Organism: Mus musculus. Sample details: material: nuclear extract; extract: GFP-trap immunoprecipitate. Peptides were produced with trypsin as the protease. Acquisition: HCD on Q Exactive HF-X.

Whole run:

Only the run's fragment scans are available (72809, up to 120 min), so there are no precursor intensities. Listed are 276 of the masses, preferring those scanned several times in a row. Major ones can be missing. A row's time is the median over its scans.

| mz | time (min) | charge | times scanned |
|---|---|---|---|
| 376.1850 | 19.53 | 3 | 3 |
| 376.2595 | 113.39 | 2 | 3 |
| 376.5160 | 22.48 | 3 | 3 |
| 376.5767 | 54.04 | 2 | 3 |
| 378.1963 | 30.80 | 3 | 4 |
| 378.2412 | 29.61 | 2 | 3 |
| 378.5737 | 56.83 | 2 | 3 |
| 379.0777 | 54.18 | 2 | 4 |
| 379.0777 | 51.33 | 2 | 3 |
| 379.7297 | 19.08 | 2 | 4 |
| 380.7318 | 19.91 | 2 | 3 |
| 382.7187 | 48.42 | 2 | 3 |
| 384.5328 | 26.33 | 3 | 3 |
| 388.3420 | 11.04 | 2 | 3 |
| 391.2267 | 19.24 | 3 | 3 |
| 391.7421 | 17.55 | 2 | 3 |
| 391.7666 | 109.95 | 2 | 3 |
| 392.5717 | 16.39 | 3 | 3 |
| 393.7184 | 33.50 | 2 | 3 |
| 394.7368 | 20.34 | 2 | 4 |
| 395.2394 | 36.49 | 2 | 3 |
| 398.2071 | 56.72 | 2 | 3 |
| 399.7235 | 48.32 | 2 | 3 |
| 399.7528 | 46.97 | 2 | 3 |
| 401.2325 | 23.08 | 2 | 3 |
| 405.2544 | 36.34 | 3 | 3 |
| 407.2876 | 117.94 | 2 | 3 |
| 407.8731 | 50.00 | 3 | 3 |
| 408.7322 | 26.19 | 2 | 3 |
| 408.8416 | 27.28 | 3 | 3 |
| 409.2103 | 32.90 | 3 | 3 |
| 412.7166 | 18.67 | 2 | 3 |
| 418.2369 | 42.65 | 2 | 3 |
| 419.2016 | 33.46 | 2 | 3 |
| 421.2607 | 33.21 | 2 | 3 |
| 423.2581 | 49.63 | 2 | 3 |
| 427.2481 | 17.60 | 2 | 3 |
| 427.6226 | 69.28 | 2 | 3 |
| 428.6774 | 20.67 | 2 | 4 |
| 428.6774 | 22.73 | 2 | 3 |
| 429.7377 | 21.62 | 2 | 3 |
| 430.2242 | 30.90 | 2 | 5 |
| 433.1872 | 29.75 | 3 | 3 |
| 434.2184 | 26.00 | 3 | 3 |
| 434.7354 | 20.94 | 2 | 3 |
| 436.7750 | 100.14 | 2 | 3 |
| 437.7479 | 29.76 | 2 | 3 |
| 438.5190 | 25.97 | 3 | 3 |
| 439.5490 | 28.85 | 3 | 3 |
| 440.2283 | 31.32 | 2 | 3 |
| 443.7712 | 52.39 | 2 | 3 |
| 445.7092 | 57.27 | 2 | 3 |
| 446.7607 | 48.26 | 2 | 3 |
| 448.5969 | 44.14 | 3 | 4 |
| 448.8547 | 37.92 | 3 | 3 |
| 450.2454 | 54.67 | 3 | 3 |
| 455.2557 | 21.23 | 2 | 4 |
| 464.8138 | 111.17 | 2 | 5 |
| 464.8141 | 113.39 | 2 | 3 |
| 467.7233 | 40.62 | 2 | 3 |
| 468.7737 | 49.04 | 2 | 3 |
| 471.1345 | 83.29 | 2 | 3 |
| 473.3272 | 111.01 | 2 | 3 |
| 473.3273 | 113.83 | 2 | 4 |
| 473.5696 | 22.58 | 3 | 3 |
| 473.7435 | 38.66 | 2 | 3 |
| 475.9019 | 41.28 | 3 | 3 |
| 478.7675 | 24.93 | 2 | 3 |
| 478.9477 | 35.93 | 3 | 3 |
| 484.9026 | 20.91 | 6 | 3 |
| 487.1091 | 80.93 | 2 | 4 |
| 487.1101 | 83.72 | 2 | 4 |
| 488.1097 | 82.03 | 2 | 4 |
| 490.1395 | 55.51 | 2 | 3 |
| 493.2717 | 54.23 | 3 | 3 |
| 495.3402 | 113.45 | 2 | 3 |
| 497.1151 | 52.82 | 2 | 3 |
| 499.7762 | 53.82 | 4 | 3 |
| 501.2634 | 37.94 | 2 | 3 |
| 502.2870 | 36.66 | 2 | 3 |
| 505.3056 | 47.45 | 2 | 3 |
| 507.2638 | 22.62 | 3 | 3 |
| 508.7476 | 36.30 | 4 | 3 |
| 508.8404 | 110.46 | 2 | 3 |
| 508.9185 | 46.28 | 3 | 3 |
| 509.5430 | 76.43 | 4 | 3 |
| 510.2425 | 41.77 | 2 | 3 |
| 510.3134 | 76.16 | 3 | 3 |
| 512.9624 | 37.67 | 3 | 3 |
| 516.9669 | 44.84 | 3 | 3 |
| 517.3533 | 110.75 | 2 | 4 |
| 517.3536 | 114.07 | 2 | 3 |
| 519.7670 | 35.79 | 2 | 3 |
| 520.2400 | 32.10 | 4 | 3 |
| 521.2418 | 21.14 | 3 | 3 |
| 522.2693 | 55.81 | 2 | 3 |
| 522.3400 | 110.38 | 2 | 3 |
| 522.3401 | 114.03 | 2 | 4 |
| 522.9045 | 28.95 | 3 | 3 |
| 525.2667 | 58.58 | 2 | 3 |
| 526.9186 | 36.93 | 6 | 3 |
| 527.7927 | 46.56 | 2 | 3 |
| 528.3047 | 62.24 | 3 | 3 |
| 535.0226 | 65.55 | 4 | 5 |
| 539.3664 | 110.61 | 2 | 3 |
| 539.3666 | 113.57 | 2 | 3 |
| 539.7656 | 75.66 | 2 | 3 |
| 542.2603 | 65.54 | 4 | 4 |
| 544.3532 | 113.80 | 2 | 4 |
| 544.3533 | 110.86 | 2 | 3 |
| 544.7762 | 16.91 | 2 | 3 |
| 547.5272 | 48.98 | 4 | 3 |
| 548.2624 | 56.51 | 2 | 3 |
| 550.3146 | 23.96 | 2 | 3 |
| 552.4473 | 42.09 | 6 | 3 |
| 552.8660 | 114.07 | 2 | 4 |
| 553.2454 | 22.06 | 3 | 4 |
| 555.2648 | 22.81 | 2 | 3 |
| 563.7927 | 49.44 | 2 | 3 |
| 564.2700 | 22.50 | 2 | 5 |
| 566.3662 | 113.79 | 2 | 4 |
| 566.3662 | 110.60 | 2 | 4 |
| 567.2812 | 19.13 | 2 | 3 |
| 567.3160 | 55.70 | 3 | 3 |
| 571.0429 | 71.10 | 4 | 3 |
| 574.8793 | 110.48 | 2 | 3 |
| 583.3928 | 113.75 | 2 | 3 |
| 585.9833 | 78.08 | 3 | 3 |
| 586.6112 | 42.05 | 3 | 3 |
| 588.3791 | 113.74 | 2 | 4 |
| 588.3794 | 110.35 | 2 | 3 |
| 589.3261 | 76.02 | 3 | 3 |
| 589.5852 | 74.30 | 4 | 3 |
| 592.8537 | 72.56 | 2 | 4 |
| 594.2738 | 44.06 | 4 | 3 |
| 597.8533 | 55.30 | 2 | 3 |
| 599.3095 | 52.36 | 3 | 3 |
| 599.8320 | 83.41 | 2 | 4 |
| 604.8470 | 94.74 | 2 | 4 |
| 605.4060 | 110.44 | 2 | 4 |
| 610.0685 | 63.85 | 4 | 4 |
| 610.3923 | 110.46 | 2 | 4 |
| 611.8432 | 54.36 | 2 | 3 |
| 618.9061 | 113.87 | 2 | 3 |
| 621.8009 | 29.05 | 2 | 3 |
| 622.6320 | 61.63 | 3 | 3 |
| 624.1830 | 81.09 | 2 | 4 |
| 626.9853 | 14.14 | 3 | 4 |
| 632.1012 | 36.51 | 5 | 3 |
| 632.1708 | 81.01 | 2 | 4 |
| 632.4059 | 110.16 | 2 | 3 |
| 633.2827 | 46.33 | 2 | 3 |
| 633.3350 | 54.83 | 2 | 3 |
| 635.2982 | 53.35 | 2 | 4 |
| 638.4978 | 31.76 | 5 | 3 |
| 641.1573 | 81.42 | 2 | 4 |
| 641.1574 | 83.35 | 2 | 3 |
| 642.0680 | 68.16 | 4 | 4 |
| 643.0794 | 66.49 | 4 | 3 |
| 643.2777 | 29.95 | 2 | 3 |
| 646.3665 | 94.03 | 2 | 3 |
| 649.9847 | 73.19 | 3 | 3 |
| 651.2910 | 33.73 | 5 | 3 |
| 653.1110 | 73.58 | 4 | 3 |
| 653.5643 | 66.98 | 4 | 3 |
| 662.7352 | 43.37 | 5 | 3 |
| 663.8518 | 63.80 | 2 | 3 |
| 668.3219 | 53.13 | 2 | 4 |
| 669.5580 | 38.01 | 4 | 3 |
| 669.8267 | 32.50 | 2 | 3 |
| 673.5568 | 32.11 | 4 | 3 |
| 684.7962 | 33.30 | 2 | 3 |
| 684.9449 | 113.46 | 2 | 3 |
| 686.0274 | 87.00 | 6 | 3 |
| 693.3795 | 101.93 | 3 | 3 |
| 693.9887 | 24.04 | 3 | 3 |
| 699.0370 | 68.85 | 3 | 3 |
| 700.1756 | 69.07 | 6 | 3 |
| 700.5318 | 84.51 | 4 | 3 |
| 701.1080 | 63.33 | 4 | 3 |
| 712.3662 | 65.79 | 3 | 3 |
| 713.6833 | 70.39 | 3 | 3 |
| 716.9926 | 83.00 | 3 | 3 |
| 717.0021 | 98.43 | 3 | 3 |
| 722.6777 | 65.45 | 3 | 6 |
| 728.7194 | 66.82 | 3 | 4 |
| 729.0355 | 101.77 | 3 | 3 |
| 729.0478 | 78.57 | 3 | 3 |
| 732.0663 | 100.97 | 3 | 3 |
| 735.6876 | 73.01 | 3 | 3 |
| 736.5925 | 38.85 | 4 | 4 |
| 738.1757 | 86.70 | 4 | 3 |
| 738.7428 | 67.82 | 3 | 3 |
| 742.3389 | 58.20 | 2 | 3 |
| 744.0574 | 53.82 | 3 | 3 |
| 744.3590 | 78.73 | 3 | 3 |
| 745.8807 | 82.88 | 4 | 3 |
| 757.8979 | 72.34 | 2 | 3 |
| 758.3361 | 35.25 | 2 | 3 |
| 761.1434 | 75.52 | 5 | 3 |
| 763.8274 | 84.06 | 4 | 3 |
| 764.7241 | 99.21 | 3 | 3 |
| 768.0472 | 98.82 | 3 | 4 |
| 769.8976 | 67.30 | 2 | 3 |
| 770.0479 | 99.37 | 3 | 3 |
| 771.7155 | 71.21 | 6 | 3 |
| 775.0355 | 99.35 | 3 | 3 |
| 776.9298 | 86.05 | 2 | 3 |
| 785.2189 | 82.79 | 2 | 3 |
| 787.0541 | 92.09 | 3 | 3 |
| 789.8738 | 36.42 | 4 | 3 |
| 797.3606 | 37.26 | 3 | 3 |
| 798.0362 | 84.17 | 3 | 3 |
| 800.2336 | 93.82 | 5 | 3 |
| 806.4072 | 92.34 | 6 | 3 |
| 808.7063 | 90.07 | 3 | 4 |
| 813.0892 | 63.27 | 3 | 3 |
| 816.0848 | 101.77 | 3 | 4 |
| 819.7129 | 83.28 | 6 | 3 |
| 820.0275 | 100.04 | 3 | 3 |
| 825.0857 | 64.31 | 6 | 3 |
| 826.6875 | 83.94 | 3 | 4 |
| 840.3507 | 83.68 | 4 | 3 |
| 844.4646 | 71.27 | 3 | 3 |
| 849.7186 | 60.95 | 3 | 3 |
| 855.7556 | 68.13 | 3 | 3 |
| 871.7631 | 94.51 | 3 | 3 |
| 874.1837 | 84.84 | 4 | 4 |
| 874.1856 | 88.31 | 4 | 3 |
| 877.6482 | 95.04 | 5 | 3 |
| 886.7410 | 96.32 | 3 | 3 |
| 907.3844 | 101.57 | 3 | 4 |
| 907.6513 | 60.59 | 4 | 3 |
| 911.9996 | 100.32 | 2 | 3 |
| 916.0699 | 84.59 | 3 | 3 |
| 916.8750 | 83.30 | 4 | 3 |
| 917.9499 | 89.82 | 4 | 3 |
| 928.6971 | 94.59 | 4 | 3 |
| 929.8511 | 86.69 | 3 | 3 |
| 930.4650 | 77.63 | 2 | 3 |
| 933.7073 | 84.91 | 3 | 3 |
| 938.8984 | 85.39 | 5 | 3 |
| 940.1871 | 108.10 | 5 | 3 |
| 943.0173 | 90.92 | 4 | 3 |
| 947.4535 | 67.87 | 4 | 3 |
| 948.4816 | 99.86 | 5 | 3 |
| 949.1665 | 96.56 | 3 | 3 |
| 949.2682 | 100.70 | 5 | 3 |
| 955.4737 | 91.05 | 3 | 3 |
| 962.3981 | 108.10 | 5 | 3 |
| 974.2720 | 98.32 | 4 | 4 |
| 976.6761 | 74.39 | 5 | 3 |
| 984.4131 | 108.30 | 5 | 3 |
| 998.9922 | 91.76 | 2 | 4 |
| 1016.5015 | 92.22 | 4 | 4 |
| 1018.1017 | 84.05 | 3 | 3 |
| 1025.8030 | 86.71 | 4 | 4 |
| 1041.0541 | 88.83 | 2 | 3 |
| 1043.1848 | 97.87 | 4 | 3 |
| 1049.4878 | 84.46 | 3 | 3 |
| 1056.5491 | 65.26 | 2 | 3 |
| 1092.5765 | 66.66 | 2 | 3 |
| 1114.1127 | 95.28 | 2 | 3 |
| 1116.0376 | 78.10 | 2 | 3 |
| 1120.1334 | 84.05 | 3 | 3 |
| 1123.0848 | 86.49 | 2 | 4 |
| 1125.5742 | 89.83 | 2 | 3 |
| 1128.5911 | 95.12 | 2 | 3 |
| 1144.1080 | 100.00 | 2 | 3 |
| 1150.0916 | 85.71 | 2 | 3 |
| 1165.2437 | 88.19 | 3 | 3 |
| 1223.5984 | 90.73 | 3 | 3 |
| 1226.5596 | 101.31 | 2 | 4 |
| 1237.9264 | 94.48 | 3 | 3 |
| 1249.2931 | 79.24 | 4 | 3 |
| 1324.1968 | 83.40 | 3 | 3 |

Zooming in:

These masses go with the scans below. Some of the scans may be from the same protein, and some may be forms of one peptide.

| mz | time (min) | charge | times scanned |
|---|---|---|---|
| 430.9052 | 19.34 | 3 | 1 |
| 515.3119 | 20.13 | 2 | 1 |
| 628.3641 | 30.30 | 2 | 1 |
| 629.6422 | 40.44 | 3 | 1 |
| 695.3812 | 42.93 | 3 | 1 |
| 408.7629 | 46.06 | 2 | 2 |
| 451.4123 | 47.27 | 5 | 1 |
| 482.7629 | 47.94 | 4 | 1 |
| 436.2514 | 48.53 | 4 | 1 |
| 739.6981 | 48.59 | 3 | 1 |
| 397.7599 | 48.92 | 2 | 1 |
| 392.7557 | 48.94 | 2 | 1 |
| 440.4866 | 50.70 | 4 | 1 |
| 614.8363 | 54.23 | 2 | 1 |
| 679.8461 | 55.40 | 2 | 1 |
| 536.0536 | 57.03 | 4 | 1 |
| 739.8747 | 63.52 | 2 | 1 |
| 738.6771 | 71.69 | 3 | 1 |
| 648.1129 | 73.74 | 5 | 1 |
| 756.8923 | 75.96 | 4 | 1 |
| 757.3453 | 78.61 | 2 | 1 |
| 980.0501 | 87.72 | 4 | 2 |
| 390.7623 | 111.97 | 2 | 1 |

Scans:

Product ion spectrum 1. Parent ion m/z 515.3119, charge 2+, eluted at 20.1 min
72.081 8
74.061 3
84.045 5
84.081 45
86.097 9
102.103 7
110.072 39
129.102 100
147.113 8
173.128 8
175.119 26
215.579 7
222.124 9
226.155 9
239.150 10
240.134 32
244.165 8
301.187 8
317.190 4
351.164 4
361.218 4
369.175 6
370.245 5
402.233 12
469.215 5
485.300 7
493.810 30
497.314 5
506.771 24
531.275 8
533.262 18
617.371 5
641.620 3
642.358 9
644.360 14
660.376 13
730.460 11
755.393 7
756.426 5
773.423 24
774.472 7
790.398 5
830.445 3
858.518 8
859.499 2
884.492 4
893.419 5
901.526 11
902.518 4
Match: unidentified

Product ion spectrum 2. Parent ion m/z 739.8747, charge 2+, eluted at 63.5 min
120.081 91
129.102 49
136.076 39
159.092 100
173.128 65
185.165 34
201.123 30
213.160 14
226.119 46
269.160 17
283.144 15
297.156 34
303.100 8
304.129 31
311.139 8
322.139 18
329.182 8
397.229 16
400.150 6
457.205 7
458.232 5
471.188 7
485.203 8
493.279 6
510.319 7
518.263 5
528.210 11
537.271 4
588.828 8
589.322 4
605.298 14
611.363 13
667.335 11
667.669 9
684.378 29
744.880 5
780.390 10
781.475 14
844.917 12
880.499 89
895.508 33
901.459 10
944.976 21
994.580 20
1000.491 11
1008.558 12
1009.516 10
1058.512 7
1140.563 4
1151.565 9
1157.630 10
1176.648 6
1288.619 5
Match: (+42.01)-MEPAGAPVPAGAAAAR [probable, 90%]
Protein: Histone acetyltransferase (Kat7, A0AA74KSS6)
Explained peaks: 303.10 -> b_2 | 400.15 -> b_3 | 471.19 -> b_4 | 528.21 -> b_5 | 588.83 -> y_14^2+ | 684.38 -> y_8 | 880.50 -> y_10 | 1008.56 -> y_12 | 1176.65 -> y_14

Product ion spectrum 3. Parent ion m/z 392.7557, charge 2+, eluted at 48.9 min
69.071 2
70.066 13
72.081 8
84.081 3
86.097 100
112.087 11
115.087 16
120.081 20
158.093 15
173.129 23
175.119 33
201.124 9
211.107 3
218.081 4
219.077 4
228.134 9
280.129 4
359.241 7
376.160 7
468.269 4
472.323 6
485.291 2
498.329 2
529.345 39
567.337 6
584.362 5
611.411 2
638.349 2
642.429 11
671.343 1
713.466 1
Match: AALGILAR [confident, 99%]
Protein: Uncharacterized protein (Kcnmb4os2, Q9CUD7)
Explained peaks: 86.10 -> imm(L/I) | 112.09 -> imm(R-17) | 115.09 -> a_2 | 158.09 -> y_1-17 | 175.12 -> y_1 | 359.24 -> y_3 | 472.32 -> y_4 | 529.35 -> y_5 | 642.43 -> y_6 | 713.47 -> y_7

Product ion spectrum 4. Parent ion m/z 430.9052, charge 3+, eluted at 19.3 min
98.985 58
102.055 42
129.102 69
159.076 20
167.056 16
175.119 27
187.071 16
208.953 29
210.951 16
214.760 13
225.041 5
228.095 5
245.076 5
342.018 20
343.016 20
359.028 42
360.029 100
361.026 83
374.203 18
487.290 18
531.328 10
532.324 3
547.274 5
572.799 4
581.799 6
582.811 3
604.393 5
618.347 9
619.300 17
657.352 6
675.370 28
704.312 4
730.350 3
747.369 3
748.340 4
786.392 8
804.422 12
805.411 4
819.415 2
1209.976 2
Match: KGSTLEGSEVRK [probable, 90%]
Protein: Eukaryotic translation initiation factor 2D (Eif2d, Q61211)
Explained peaks: 102.06 -> imm(E) | 129.10 -> y_1-18 | 374.20 -> b_4 | 487.29 -> b_5 | 531.33 -> y_4 | 572.80 -> b_11^2+ | 581.80 -> y_11^2+ | 618.35 -> y_5 | 675.37 -> y_6 | 804.42 -> y_7

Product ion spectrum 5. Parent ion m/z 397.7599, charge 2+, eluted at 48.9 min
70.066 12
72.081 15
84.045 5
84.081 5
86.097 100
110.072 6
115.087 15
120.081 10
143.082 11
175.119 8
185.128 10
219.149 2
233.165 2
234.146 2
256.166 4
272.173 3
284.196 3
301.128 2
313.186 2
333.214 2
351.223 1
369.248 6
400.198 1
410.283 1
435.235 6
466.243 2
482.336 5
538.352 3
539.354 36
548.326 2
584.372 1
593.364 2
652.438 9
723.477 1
Compared with scan 3, the neutral mass is about 10.01 Da heavier. Shifted by that mass: scan 3's y_1 to 185.13, y_3 to 369.25, y_4 to 482.34, y_6 to 652.44, y_7 to 723.48.
Match: AALGILAR(+10.01) [confident, 99%]
Protein: Uncharacterized protein (Kcnmb4os2, Q9CUD7)
Explained peaks: 86.10 -> imm(L/I) | 115.09 -> a_2 | 143.08 -> b_2 | 185.13 -> y_1 | 256.17 -> b_3 | 284.20 -> internal LGI | 313.19 -> b_4 | 369.25 -> y_3 | 482.34 -> y_4 | 539.35 -> b_6 | 652.44 -> y_6 | 723.48 -> y_7

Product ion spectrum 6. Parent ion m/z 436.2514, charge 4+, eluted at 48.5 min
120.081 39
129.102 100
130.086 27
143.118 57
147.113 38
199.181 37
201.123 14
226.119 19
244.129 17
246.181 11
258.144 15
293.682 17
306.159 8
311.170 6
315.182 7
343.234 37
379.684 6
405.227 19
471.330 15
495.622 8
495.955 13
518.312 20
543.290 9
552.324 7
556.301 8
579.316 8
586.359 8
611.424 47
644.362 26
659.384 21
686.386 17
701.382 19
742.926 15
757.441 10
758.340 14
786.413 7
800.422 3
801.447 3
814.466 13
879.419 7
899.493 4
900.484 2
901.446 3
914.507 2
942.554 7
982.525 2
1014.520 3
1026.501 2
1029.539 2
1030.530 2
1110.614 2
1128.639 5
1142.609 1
Match: SGLLDKWKIDDKPVK [confident, 99%]
Protein: Signal peptidase complex subunit 2 (Spcs2, Q9CYN2)
Explained peaks: 129.10 -> y_1-18 | 130.09 -> y_1-17 | 147.11 -> y_1 | 246.18 -> y_2 | 258.14 -> b_3 | 293.68 -> y_5^2+ | 343.23 -> y_3 | 471.33 -> y_4 | 495.62 -> y_12^3+ | 495.96 -> y_12^3+ isotope | 543.29 -> internal LDKW | 552.32 -> y_14^3+ | 586.36 -> y_5 | 686.39 -> y_11^2+ | 701.38 -> y_6 | 742.93 -> y_12^2+ | 800.42 -> b_7 | 814.47 -> y_7 | 942.55 -> y_8 | 1128.64 -> y_9

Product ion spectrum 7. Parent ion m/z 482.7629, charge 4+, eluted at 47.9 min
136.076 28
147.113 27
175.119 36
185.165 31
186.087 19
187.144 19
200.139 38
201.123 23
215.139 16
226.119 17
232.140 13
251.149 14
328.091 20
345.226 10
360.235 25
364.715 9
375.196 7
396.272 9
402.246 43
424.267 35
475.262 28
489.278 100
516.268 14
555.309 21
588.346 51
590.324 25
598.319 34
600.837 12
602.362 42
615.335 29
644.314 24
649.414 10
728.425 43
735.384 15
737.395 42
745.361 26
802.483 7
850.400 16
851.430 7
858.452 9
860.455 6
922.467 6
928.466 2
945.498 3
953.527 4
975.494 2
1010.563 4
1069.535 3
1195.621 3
Match: IHQHVLPQGQGMLSGIGR [confident, 99%]
Protein: Nuclear pore complex protein Nup133 (Nup133, Q8R0G9)
Explained peaks: 175.12 -> y_1 | 232.14 -> y_2 | 251.15 -> b_2 | 345.23 -> y_3 | 364.72 -> b_6^2+ | 402.25 -> y_4 | 489.28 -> y_5 | 516.27 -> b_4 | 598.32 -> b_11^2+ | 602.36 -> y_6 | 615.34 -> b_5 | 728.43 -> b_6 | 953.53 -> b_8 | 975.49 -> y_10 | 1010.56 -> b_9 | 1195.62 -> b_11

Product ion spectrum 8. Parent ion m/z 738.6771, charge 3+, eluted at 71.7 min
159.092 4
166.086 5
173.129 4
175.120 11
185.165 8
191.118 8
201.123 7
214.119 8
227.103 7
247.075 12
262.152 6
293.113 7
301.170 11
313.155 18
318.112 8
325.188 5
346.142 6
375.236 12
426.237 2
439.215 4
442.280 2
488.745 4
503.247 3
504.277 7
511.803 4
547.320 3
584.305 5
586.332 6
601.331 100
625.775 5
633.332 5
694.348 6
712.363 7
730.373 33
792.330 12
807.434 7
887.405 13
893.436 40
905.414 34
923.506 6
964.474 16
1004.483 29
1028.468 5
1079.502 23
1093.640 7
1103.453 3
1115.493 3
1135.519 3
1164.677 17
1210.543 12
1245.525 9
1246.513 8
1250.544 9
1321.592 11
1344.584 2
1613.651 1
Match: FFDHSGTLVMDAYEPEISR [confident, 99%]
Protein: Signal peptidase complex subunit 2 (Spcs2, Q9CYN2)
Explained peaks: 173.13 -> internal IS-28 | 175.12 -> y_1 | 201.12 -> internal IS | 227.10 -> internal EP | 247.08 -> internal MD | 262.15 -> y_2 | 293.11 -> internal YE | 301.17 -> y_5^2+ | 318.11 -> internal MDA | 346.14 -> b_6^2+ | 375.24 -> y_3 | 504.28 -> y_4 | 584.31 -> y_5-17 | 601.33 -> y_5 | 625.78 -> b_11^2+ | 712.36 -> y_6-18 | 730.37 -> y_6 | 792.33 -> b_7 | 887.41 -> b_8-18 | 893.44 -> y_7 | 905.41 -> b_8 | 964.47 -> y_8 | 1004.48 -> b_9 | 1079.50 -> y_9 | 1135.52 -> b_10 | 1210.54 -> y_10 | 1250.54 -> b_11 | 1321.59 -> b_12

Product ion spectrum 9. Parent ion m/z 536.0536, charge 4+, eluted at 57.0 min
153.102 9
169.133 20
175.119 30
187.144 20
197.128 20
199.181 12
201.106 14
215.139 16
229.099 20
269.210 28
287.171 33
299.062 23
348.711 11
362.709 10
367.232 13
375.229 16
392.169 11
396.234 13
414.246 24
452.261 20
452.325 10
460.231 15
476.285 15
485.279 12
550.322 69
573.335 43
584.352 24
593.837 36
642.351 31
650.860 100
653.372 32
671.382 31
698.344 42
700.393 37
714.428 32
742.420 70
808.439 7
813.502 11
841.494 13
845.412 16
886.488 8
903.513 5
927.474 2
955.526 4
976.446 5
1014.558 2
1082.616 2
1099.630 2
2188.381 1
Match: RGLSLGSAVNSPVLFSPAGRR [probable, 90%]
Protein: Nuclear pore complex protein Nup133 (Nup133, Q8R0G9)
Explained peaks: 169.13 -> internal PV-28 | 175.12 -> y_1 | 197.13 -> internal PV | 362.71 -> b_8-18^2+ | 414.25 -> b_4 | 452.26 -> y_8^2+ | 550.32 -> y_10^2+ | 584.35 -> b_6 | 593.84 -> y_11^2+ | 642.35 -> y_12-17^2+ | 650.86 -> y_12^2+ | 653.37 -> b_7-18 | 671.38 -> b_7 | 700.39 -> y_13^2+ | 714.43 -> a_8 | 742.42 -> b_8 | 841.49 -> b_9 | 886.49 -> y_8-17 | 903.51 -> y_8 | 955.53 -> b_10 | 1082.62 -> y_10-17 | 1099.63 -> y_10

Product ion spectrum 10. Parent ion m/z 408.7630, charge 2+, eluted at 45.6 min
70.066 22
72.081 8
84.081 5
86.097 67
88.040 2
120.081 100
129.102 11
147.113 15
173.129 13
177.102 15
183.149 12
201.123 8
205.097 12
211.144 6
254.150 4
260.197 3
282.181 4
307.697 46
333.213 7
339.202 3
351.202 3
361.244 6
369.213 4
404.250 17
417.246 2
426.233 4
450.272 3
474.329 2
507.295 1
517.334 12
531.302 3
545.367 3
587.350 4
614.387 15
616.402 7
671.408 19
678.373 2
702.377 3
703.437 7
Match: LSAAITLK [confident, 99%]
Protein: Nuclear pore complex protein Nup133 (Nup133, Q8R0G9)
Explained peaks: 84.08 -> imm(K-17) | 86.10 -> imm(L/I) | 129.10 -> y_1-18 | 147.11 -> y_1 | 173.13 -> a_2 | 201.12 -> b_2 | 254.15 -> b_3-18 | 260.20 -> y_2 | 361.24 -> y_3 | 474.33 -> y_4 | 545.37 -> y_5 | 616.40 -> y_6 | 703.44 -> y_7

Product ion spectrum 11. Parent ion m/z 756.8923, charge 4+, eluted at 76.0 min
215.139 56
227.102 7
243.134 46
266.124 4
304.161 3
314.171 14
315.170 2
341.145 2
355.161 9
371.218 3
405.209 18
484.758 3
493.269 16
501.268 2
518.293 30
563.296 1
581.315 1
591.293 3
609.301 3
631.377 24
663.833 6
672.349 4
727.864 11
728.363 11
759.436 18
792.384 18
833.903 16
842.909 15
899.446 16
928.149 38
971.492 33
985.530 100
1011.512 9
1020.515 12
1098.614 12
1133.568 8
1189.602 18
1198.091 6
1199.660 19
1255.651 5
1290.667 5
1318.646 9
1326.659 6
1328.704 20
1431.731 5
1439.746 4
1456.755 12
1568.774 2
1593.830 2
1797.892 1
Match: IEAMAEQERFLLHQETLPEQLLTER [confident, 99%]
Protein: Nuclear pore complex protein Nup133 (Nup133, Q8R0G9)
Explained peaks: 215.14 -> a_2 | 227.10 -> internal PE | 243.13 -> b_2 | 266.12 -> internal HQ | 304.16 -> y_2 | 314.17 -> b_3 | 355.16 -> internal PEQ | 371.22 -> y_6-18^2+ | 405.21 -> y_3 | 484.76 -> y_8-17^2+ | 493.27 -> y_8^2+ | 501.27 -> y_4-17 | 518.29 -> y_4 | 609.30 -> b_15^3+ | 631.38 -> y_5 | 759.44 -> y_6 | 928.15 -> y_23^3+ | 985.53 -> y_8 | 1011.51 -> b_17-18^2+ | 1020.52 -> b_17^2+ | 1098.61 -> y_9 | 1133.57 -> b_19^2+ | 1199.66 -> y_10 | 1290.67 -> y_21^2+ | 1318.65 -> b_11 | 1328.70 -> y_11 | 1431.73 -> b_12 | 1439.75 -> y_12-17 | 1456.76 -> y_12 | 1568.77 -> b_13 | 1593.83 -> y_13

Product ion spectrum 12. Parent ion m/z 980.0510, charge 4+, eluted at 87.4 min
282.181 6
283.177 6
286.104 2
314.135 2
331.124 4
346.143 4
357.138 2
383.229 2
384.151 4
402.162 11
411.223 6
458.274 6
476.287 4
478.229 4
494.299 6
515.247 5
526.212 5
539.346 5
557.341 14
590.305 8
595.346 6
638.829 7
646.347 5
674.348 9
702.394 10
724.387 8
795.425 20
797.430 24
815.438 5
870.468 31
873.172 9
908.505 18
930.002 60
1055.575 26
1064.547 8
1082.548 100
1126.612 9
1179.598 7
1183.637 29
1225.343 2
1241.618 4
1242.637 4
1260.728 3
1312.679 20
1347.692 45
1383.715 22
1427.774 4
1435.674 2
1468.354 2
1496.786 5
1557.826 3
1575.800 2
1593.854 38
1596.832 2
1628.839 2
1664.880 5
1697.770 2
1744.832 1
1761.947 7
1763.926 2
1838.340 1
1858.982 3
Match: unidentified
Several fragments fit a peptide of similar m/z: TVTRVPSEPDPPAPLAEGAFLAETSFLK (3+), giving 458.27 -> b_4 | 494.30 -> y_4 | 557.34 -> b_5 | 595.35 -> y_5 | 724.39 -> y_6 | 795.43 -> y_7 | 870.47 -> b_8 | 908.51 -> y_8 | 1055.58 -> y_9 | 1082.55 -> b_10 | 1126.61 -> y_10 | 1179.60 -> b_11 | 1183.64 -> y_11 | 1312.68 -> y_12 | 1347.69 -> b_13 | 1383.72 -> y_13 | 1557.83 -> b_15 | 1593.85 -> y_15 | 1664.88 -> y_16 | 1761.95 -> y_17

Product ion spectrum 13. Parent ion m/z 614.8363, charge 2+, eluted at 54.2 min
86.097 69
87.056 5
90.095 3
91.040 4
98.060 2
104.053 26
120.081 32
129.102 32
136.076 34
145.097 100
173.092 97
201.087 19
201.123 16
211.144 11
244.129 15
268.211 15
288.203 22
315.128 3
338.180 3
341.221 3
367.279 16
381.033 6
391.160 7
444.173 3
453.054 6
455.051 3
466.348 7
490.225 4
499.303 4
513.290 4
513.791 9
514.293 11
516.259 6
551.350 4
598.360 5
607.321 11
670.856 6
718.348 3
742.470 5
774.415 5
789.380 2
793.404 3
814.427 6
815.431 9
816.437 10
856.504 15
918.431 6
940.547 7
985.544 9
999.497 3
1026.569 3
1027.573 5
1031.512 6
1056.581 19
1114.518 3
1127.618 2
Match: TAAENEFVVLK(+8.01) [confident, 99%]
Explained peaks: 86.10 -> imm(L/I) | 87.06 -> imm(N) | 120.08 -> imm(F) | 145.10 -> a_2 | 173.09 -> b_2 | 201.09 -> internal AE | 244.13 -> b_3 | 268.21 -> y_2 | 315.13 -> internal AEN | 367.28 -> y_3 | 391.16 -> internal NEF | 444.17 -> internal AENE | 466.35 -> y_4 | 856.50 -> y_7 | 985.54 -> y_8 | 1056.58 -> y_9 | 1127.62 -> y_10

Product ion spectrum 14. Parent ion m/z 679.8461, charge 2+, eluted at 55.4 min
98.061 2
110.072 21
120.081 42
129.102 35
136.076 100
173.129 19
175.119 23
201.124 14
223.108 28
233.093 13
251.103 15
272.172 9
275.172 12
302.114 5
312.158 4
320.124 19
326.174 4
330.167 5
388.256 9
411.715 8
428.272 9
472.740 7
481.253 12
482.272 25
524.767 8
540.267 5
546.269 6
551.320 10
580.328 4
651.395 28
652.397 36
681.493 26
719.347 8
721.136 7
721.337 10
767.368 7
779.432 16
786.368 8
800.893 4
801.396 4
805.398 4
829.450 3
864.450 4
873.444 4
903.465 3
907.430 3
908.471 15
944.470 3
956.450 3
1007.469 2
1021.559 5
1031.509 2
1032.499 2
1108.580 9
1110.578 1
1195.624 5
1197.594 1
Match: YSSLEVEYLQK [confident, 99%]
Protein: Nuclear pore complex protein Nup133 (Nup133, Q8R0G9)
Explained peaks: 129.10 -> y_1-18 | 136.08 -> imm(Y) | 223.11 -> a_2 | 233.09 -> b_2-18 | 251.10 -> b_2 | 275.17 -> y_2 | 312.16 -> internal SLE-18 | 320.12 -> b_3-18 | 330.17 -> internal SLE | 388.26 -> y_3 | 551.32 -> y_4 | 779.43 -> y_6 | 908.47 -> y_7 | 1021.56 -> y_8 | 1108.58 -> y_9 | 1195.62 -> y_10

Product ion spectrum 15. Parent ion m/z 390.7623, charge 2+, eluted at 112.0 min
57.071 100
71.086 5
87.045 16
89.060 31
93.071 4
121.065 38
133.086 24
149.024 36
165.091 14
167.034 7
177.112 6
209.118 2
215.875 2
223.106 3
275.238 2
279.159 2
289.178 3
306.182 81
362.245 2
Match: unassigned

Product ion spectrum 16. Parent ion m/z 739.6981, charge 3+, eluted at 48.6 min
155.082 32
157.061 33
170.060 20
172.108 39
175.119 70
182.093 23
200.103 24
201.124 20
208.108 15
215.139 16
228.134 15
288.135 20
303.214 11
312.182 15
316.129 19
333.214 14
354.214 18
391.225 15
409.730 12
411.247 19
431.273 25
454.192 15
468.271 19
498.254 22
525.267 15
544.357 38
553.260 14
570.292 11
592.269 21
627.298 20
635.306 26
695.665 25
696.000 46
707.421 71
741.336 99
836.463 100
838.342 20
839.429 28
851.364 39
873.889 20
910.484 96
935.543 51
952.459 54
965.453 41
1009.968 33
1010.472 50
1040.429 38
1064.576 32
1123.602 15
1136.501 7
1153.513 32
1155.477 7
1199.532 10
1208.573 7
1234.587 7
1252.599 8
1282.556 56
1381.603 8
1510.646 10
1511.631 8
Match: SSDQERYSSLEVEYLQKR [confident, 99%]
Protein: Nuclear pore complex protein Nup133 (Nup133, Q8R0G9)
Explained peaks: 157.06 -> b_2-18 | 175.12 -> y_1 | 303.21 -> y_2 | 354.21 -> y_5^2+ | 409.73 -> y_6-18^2+ | 431.27 -> y_3 | 468.27 -> y_7^2+ | 544.36 -> y_4 | 707.42 -> y_5 | 836.46 -> y_6 | 1040.43 -> b_9 | 1064.58 -> y_8 | 1153.51 -> b_10 | 1282.56 -> b_11

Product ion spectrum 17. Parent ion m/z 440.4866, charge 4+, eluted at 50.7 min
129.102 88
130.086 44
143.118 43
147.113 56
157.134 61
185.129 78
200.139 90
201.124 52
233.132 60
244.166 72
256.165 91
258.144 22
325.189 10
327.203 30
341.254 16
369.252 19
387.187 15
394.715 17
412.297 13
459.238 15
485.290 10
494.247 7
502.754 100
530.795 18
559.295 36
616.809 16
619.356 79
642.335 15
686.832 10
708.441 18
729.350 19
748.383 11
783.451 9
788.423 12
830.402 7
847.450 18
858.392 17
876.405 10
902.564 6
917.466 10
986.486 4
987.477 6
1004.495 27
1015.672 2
Match: LAALASDISEDRLQEK [confident, 99%]
Protein: Nuclear pore complex protein Nup133 (Nup133, Q8R0G9)
Explained peaks: 129.10 -> y_1-18 | 130.09 -> y_1-17 | 147.11 -> y_1 | 157.13 -> a_2 | 185.13 -> b_2 | 201.12 -> internal IS | 256.17 -> b_3 | 258.14 -> y_2-18 | 327.20 -> internal AALA | 341.25 -> a_4 | 369.25 -> b_4 | 387.19 -> y_3-17 | 394.72 -> y_6^2+ | 459.24 -> y_7^2+ | 502.75 -> y_8^2+ | 559.30 -> y_9^2+ | 616.81 -> y_10^2+ | 686.83 -> y_12-18^2+ | 788.42 -> y_6 | 917.47 -> y_7 | 986.49 -> y_8-18 | 987.48 -> y_8-17 | 1004.50 -> y_8

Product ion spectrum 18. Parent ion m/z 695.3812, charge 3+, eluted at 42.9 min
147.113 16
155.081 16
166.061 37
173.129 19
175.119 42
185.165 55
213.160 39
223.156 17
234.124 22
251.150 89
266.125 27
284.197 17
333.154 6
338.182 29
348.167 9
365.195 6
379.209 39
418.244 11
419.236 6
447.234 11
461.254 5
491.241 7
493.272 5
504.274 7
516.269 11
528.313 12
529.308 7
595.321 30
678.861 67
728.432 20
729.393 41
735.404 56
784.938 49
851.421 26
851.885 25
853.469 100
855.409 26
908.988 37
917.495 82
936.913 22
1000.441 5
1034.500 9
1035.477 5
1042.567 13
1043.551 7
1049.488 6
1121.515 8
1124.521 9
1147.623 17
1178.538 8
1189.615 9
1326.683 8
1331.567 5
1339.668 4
Against scan 7, the neutral mass is about 156.10 Da heavier. The peaks in common include that scan's b_2, b_4 and y_1.
Match: IHQHVLPQGQGMLSGIGRR [probable, 90%]
Protein: Nuclear pore complex protein Nup133 (Nup133, Q8R0G9)
Explained peaks: 175.12 -> y_1 | 185.17 -> internal VL-28 | 213.16 -> internal VL | 223.16 -> a_2 | 251.15 -> b_2 | 266.13 -> internal HQ | 365.20 -> internal QHV | 379.21 -> b_3 | 516.27 -> b_4 | 678.86 -> y_13^2+ | 735.40 -> y_14^2+ | 784.94 -> y_15^2+ | 853.47 -> y_16^2+ | 908.99 -> y_17-17^2+ | 917.50 -> y_17^2+ | 1042.57 -> parent^2+ | 1326.68 -> b_12

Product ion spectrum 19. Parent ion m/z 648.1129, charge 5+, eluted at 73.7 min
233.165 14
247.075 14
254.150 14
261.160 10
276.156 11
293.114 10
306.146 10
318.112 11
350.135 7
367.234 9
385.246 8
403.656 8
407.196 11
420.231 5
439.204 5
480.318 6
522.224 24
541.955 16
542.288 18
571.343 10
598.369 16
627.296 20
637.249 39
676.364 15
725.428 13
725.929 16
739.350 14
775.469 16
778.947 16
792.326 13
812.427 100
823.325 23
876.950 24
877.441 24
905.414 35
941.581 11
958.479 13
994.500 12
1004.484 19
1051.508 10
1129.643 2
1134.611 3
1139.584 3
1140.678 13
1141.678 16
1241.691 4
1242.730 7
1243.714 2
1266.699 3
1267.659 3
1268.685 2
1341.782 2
Relative to scan 8, the neutral mass is about 1022.52 Da heavier. Recurring here: that scan's b_7, b_8 and b_9. Shifted by that mass, divided by the ion's charge: that scan's y_5^2+ to 812.43 (y_14^2+ here).
Match: FFDHSGTLVMDAYEPEISRLHDSLATER [probable, 90%]
Protein: Signal peptidase complex subunit 2 (Spcs2, Q9CYN2)
Explained peaks: 318.11 -> internal MDA | 350.14 -> internal DAY | 541.96 -> y_14^3+ | 542.29 -> y_14^3+ isotope | 676.36 -> y_6 | 792.33 -> b_7 | 812.43 -> y_14^2+ | 876.95 -> y_15^2+ | 905.41 -> b_8 | 958.48 -> y_16^2+ | 1004.48 -> b_9 | 1051.51 -> y_18^2+

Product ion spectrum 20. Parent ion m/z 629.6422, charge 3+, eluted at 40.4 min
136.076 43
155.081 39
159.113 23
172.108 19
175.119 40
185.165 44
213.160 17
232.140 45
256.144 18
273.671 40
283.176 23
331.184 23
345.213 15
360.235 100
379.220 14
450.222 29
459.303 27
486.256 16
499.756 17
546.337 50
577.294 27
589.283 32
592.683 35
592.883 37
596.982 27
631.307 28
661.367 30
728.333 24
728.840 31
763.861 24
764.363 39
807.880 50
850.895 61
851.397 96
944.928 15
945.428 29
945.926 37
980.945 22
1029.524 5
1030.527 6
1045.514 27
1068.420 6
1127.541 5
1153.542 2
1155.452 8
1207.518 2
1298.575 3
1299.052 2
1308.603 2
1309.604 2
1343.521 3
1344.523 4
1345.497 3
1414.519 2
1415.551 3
Match: VLFATETFAM(+15.99)GVNM(+15.99)PAR [probable, 90%]
Protein: Superkiller complex protein 2 (Skic2, Q6NZR5)
Explained peaks: 172.11 -> y_3^2+ | 175.12 -> y_1 | 185.17 -> a_2 | 213.16 -> b_2 | 360.24 -> b_3 | 661.37 -> b_6 | 728.84 -> y_13^2+ | 764.36 -> y_14^2+ | 1127.54 -> b_10

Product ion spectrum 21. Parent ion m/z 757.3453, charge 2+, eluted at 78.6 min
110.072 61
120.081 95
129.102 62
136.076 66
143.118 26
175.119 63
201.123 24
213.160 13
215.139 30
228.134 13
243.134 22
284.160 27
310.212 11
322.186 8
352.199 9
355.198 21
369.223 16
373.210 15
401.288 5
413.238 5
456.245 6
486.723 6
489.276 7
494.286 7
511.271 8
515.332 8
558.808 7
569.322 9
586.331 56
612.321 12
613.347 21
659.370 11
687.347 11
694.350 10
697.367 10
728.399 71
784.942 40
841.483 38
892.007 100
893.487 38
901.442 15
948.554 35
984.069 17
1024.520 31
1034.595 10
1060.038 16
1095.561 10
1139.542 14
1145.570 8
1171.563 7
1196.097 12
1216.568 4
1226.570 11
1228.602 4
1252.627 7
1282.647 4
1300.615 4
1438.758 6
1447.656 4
Match: ADTSDMSFEELLR [confident, 99%]
Protein: rRNA biogenesis protein RRP36 (Rrp36, A0A3B2WB30)
Explained peaks: 120.08 -> imm(F) | 175.12 -> y_1 | 401.29 -> y_3 | 659.37 -> y_5 | 893.49 -> y_7 | 1024.52 -> y_8 | 1139.54 -> y_9 | 1226.57 -> y_10

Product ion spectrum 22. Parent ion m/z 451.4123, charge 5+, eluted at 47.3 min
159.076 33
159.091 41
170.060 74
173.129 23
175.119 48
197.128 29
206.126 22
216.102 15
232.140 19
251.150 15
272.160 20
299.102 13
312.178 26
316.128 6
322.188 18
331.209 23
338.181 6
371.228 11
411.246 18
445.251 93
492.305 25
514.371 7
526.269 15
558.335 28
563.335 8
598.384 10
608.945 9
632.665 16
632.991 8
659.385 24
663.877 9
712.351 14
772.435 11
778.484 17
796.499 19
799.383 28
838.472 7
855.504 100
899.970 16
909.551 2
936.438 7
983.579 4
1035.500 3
Match: WELDDSSEKQVHSWDVHR [confident, 99%]
Protein: Nuclear pore complex protein Nup133 (Nup133, Q8R0G9)
Explained peaks: 159.09 -> imm(W) | 175.12 -> y_1 | 206.13 -> y_3^2+ | 312.18 -> y_2 | 316.13 -> b_2 | 411.25 -> y_3 | 526.27 -> y_4 | 608.95 -> y_15^3+ | 712.35 -> y_5 | 799.38 -> y_6 | 936.44 -> y_7 | 1035.50 -> y_8
Probably co-isolated: SALVKPVTINVGR (3+), giving 159.08 -> b_2 | 232.14 -> y_2 | 272.16 -> b_3 | 331.21 -> y_3 | 371.23 -> b_4 | 445.25 -> y_4 | 558.34 -> y_5 | 659.39 -> y_6 | 855.50 -> y_8

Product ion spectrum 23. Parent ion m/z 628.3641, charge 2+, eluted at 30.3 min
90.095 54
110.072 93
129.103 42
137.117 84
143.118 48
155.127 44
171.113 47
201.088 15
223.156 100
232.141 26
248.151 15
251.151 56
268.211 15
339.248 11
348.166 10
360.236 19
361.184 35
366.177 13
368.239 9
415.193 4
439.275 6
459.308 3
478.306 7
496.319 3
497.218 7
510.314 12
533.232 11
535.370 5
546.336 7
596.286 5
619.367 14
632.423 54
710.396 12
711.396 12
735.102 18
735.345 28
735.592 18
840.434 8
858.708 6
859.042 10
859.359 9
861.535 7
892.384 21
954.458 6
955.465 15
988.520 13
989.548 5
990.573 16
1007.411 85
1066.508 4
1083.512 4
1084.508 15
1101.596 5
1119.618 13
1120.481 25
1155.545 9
Match: K(+8.01)EETQPPVALK(+8.01) [confident, 99%]
Protein: SERPINE1 mRNA-binding protein 1 (Serbp1, Q9CY58)
Explained peaks: 137.12 -> y_1-18 | 155.13 -> y_1 | 248.15 -> b_2-18 | 268.21 -> y_2 | 339.25 -> y_3 | 361.18 -> b_6^2+ | 535.37 -> y_5 | 619.37 -> parent-18^2+ | 632.42 -> y_6 | 861.54 -> y_8 | 988.52 -> b_9 | 990.57 -> y_9 | 1101.60 -> b_10 | 1119.62 -> y_10

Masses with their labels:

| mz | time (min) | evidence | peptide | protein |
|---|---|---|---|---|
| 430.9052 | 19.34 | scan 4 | KGSTLEGSEVRK | Eif2d |
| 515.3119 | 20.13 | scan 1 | unassigned | - |
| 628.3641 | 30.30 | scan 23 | K(+8.01)EETQPPVALK(+8.01) | Serbp1 |
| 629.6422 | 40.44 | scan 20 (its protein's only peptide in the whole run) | VLFATETFAM(+15.99)GVNM(+15.99)PAR | Skic2 (rests on one peptide) |
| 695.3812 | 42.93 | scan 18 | IHQHVLPQGQGMLSGIGRR | Nup133 |
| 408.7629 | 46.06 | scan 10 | LSAAITLK | Nup133 |
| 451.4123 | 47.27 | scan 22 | WELDDSSEKQVHSWDVHR | Nup133 |
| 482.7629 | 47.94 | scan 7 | IHQHVLPQGQGMLSGIGR | Nup133 |
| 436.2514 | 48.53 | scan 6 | SGLLDKWKIDDKPVK | Spcs2 |
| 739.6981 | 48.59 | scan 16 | SSDQERYSSLEVEYLQKR | Nup133 |
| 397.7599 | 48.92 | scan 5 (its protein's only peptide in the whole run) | AALGILAR(+10.01) | Kcnmb4os2 (rests on one peptide) |
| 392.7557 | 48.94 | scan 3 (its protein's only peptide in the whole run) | AALGILAR | Kcnmb4os2 (rests on one peptide) |
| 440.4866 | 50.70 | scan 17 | LAALASDISEDRLQEK | Nup133 |
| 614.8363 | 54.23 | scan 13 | TAAENEFVVLK(+8.01) | - |
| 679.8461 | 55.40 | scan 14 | YSSLEVEYLQK | Nup133 |
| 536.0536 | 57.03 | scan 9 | RGLSLGSAVNSPVLFSPAGRR | Nup133 |
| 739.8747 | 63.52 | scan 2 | (+42.01)-MEPAGAPVPAGAAAAR | Kat7 |
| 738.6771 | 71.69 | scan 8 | FFDHSGTLVMDAYEPEISR | Spcs2 |
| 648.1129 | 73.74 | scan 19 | FFDHSGTLVMDAYEPEISRLHDSLATER | Spcs2 |
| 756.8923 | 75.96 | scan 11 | IEAMAEQERFLLHQETLPEQLLTER | Nup133 |
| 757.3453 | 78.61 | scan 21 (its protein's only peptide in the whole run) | ADTSDMSFEELLR | Rrp36 (rests on one peptide) |
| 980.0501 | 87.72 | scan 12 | unassigned | - |
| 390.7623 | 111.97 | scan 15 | unassigned | - |

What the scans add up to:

- Scans 6, 8 and 19: 3 peptides of Signal peptidase complex subunit 2 (Spcs2, Q9CYN2). These scans cover residues 33-47 and 196-223 of its 226 residues.
- Scans 7, 9, 10, 11, 14, 16, 17, 18 and 22: 9 peptides of Nuclear pore complex protein Nup133 (Nup133, Q8R0G9). These scans cover residues 34-54, 239-257, 296-313, 646-653, 825-842 and 975-1015 of its 1155 residues.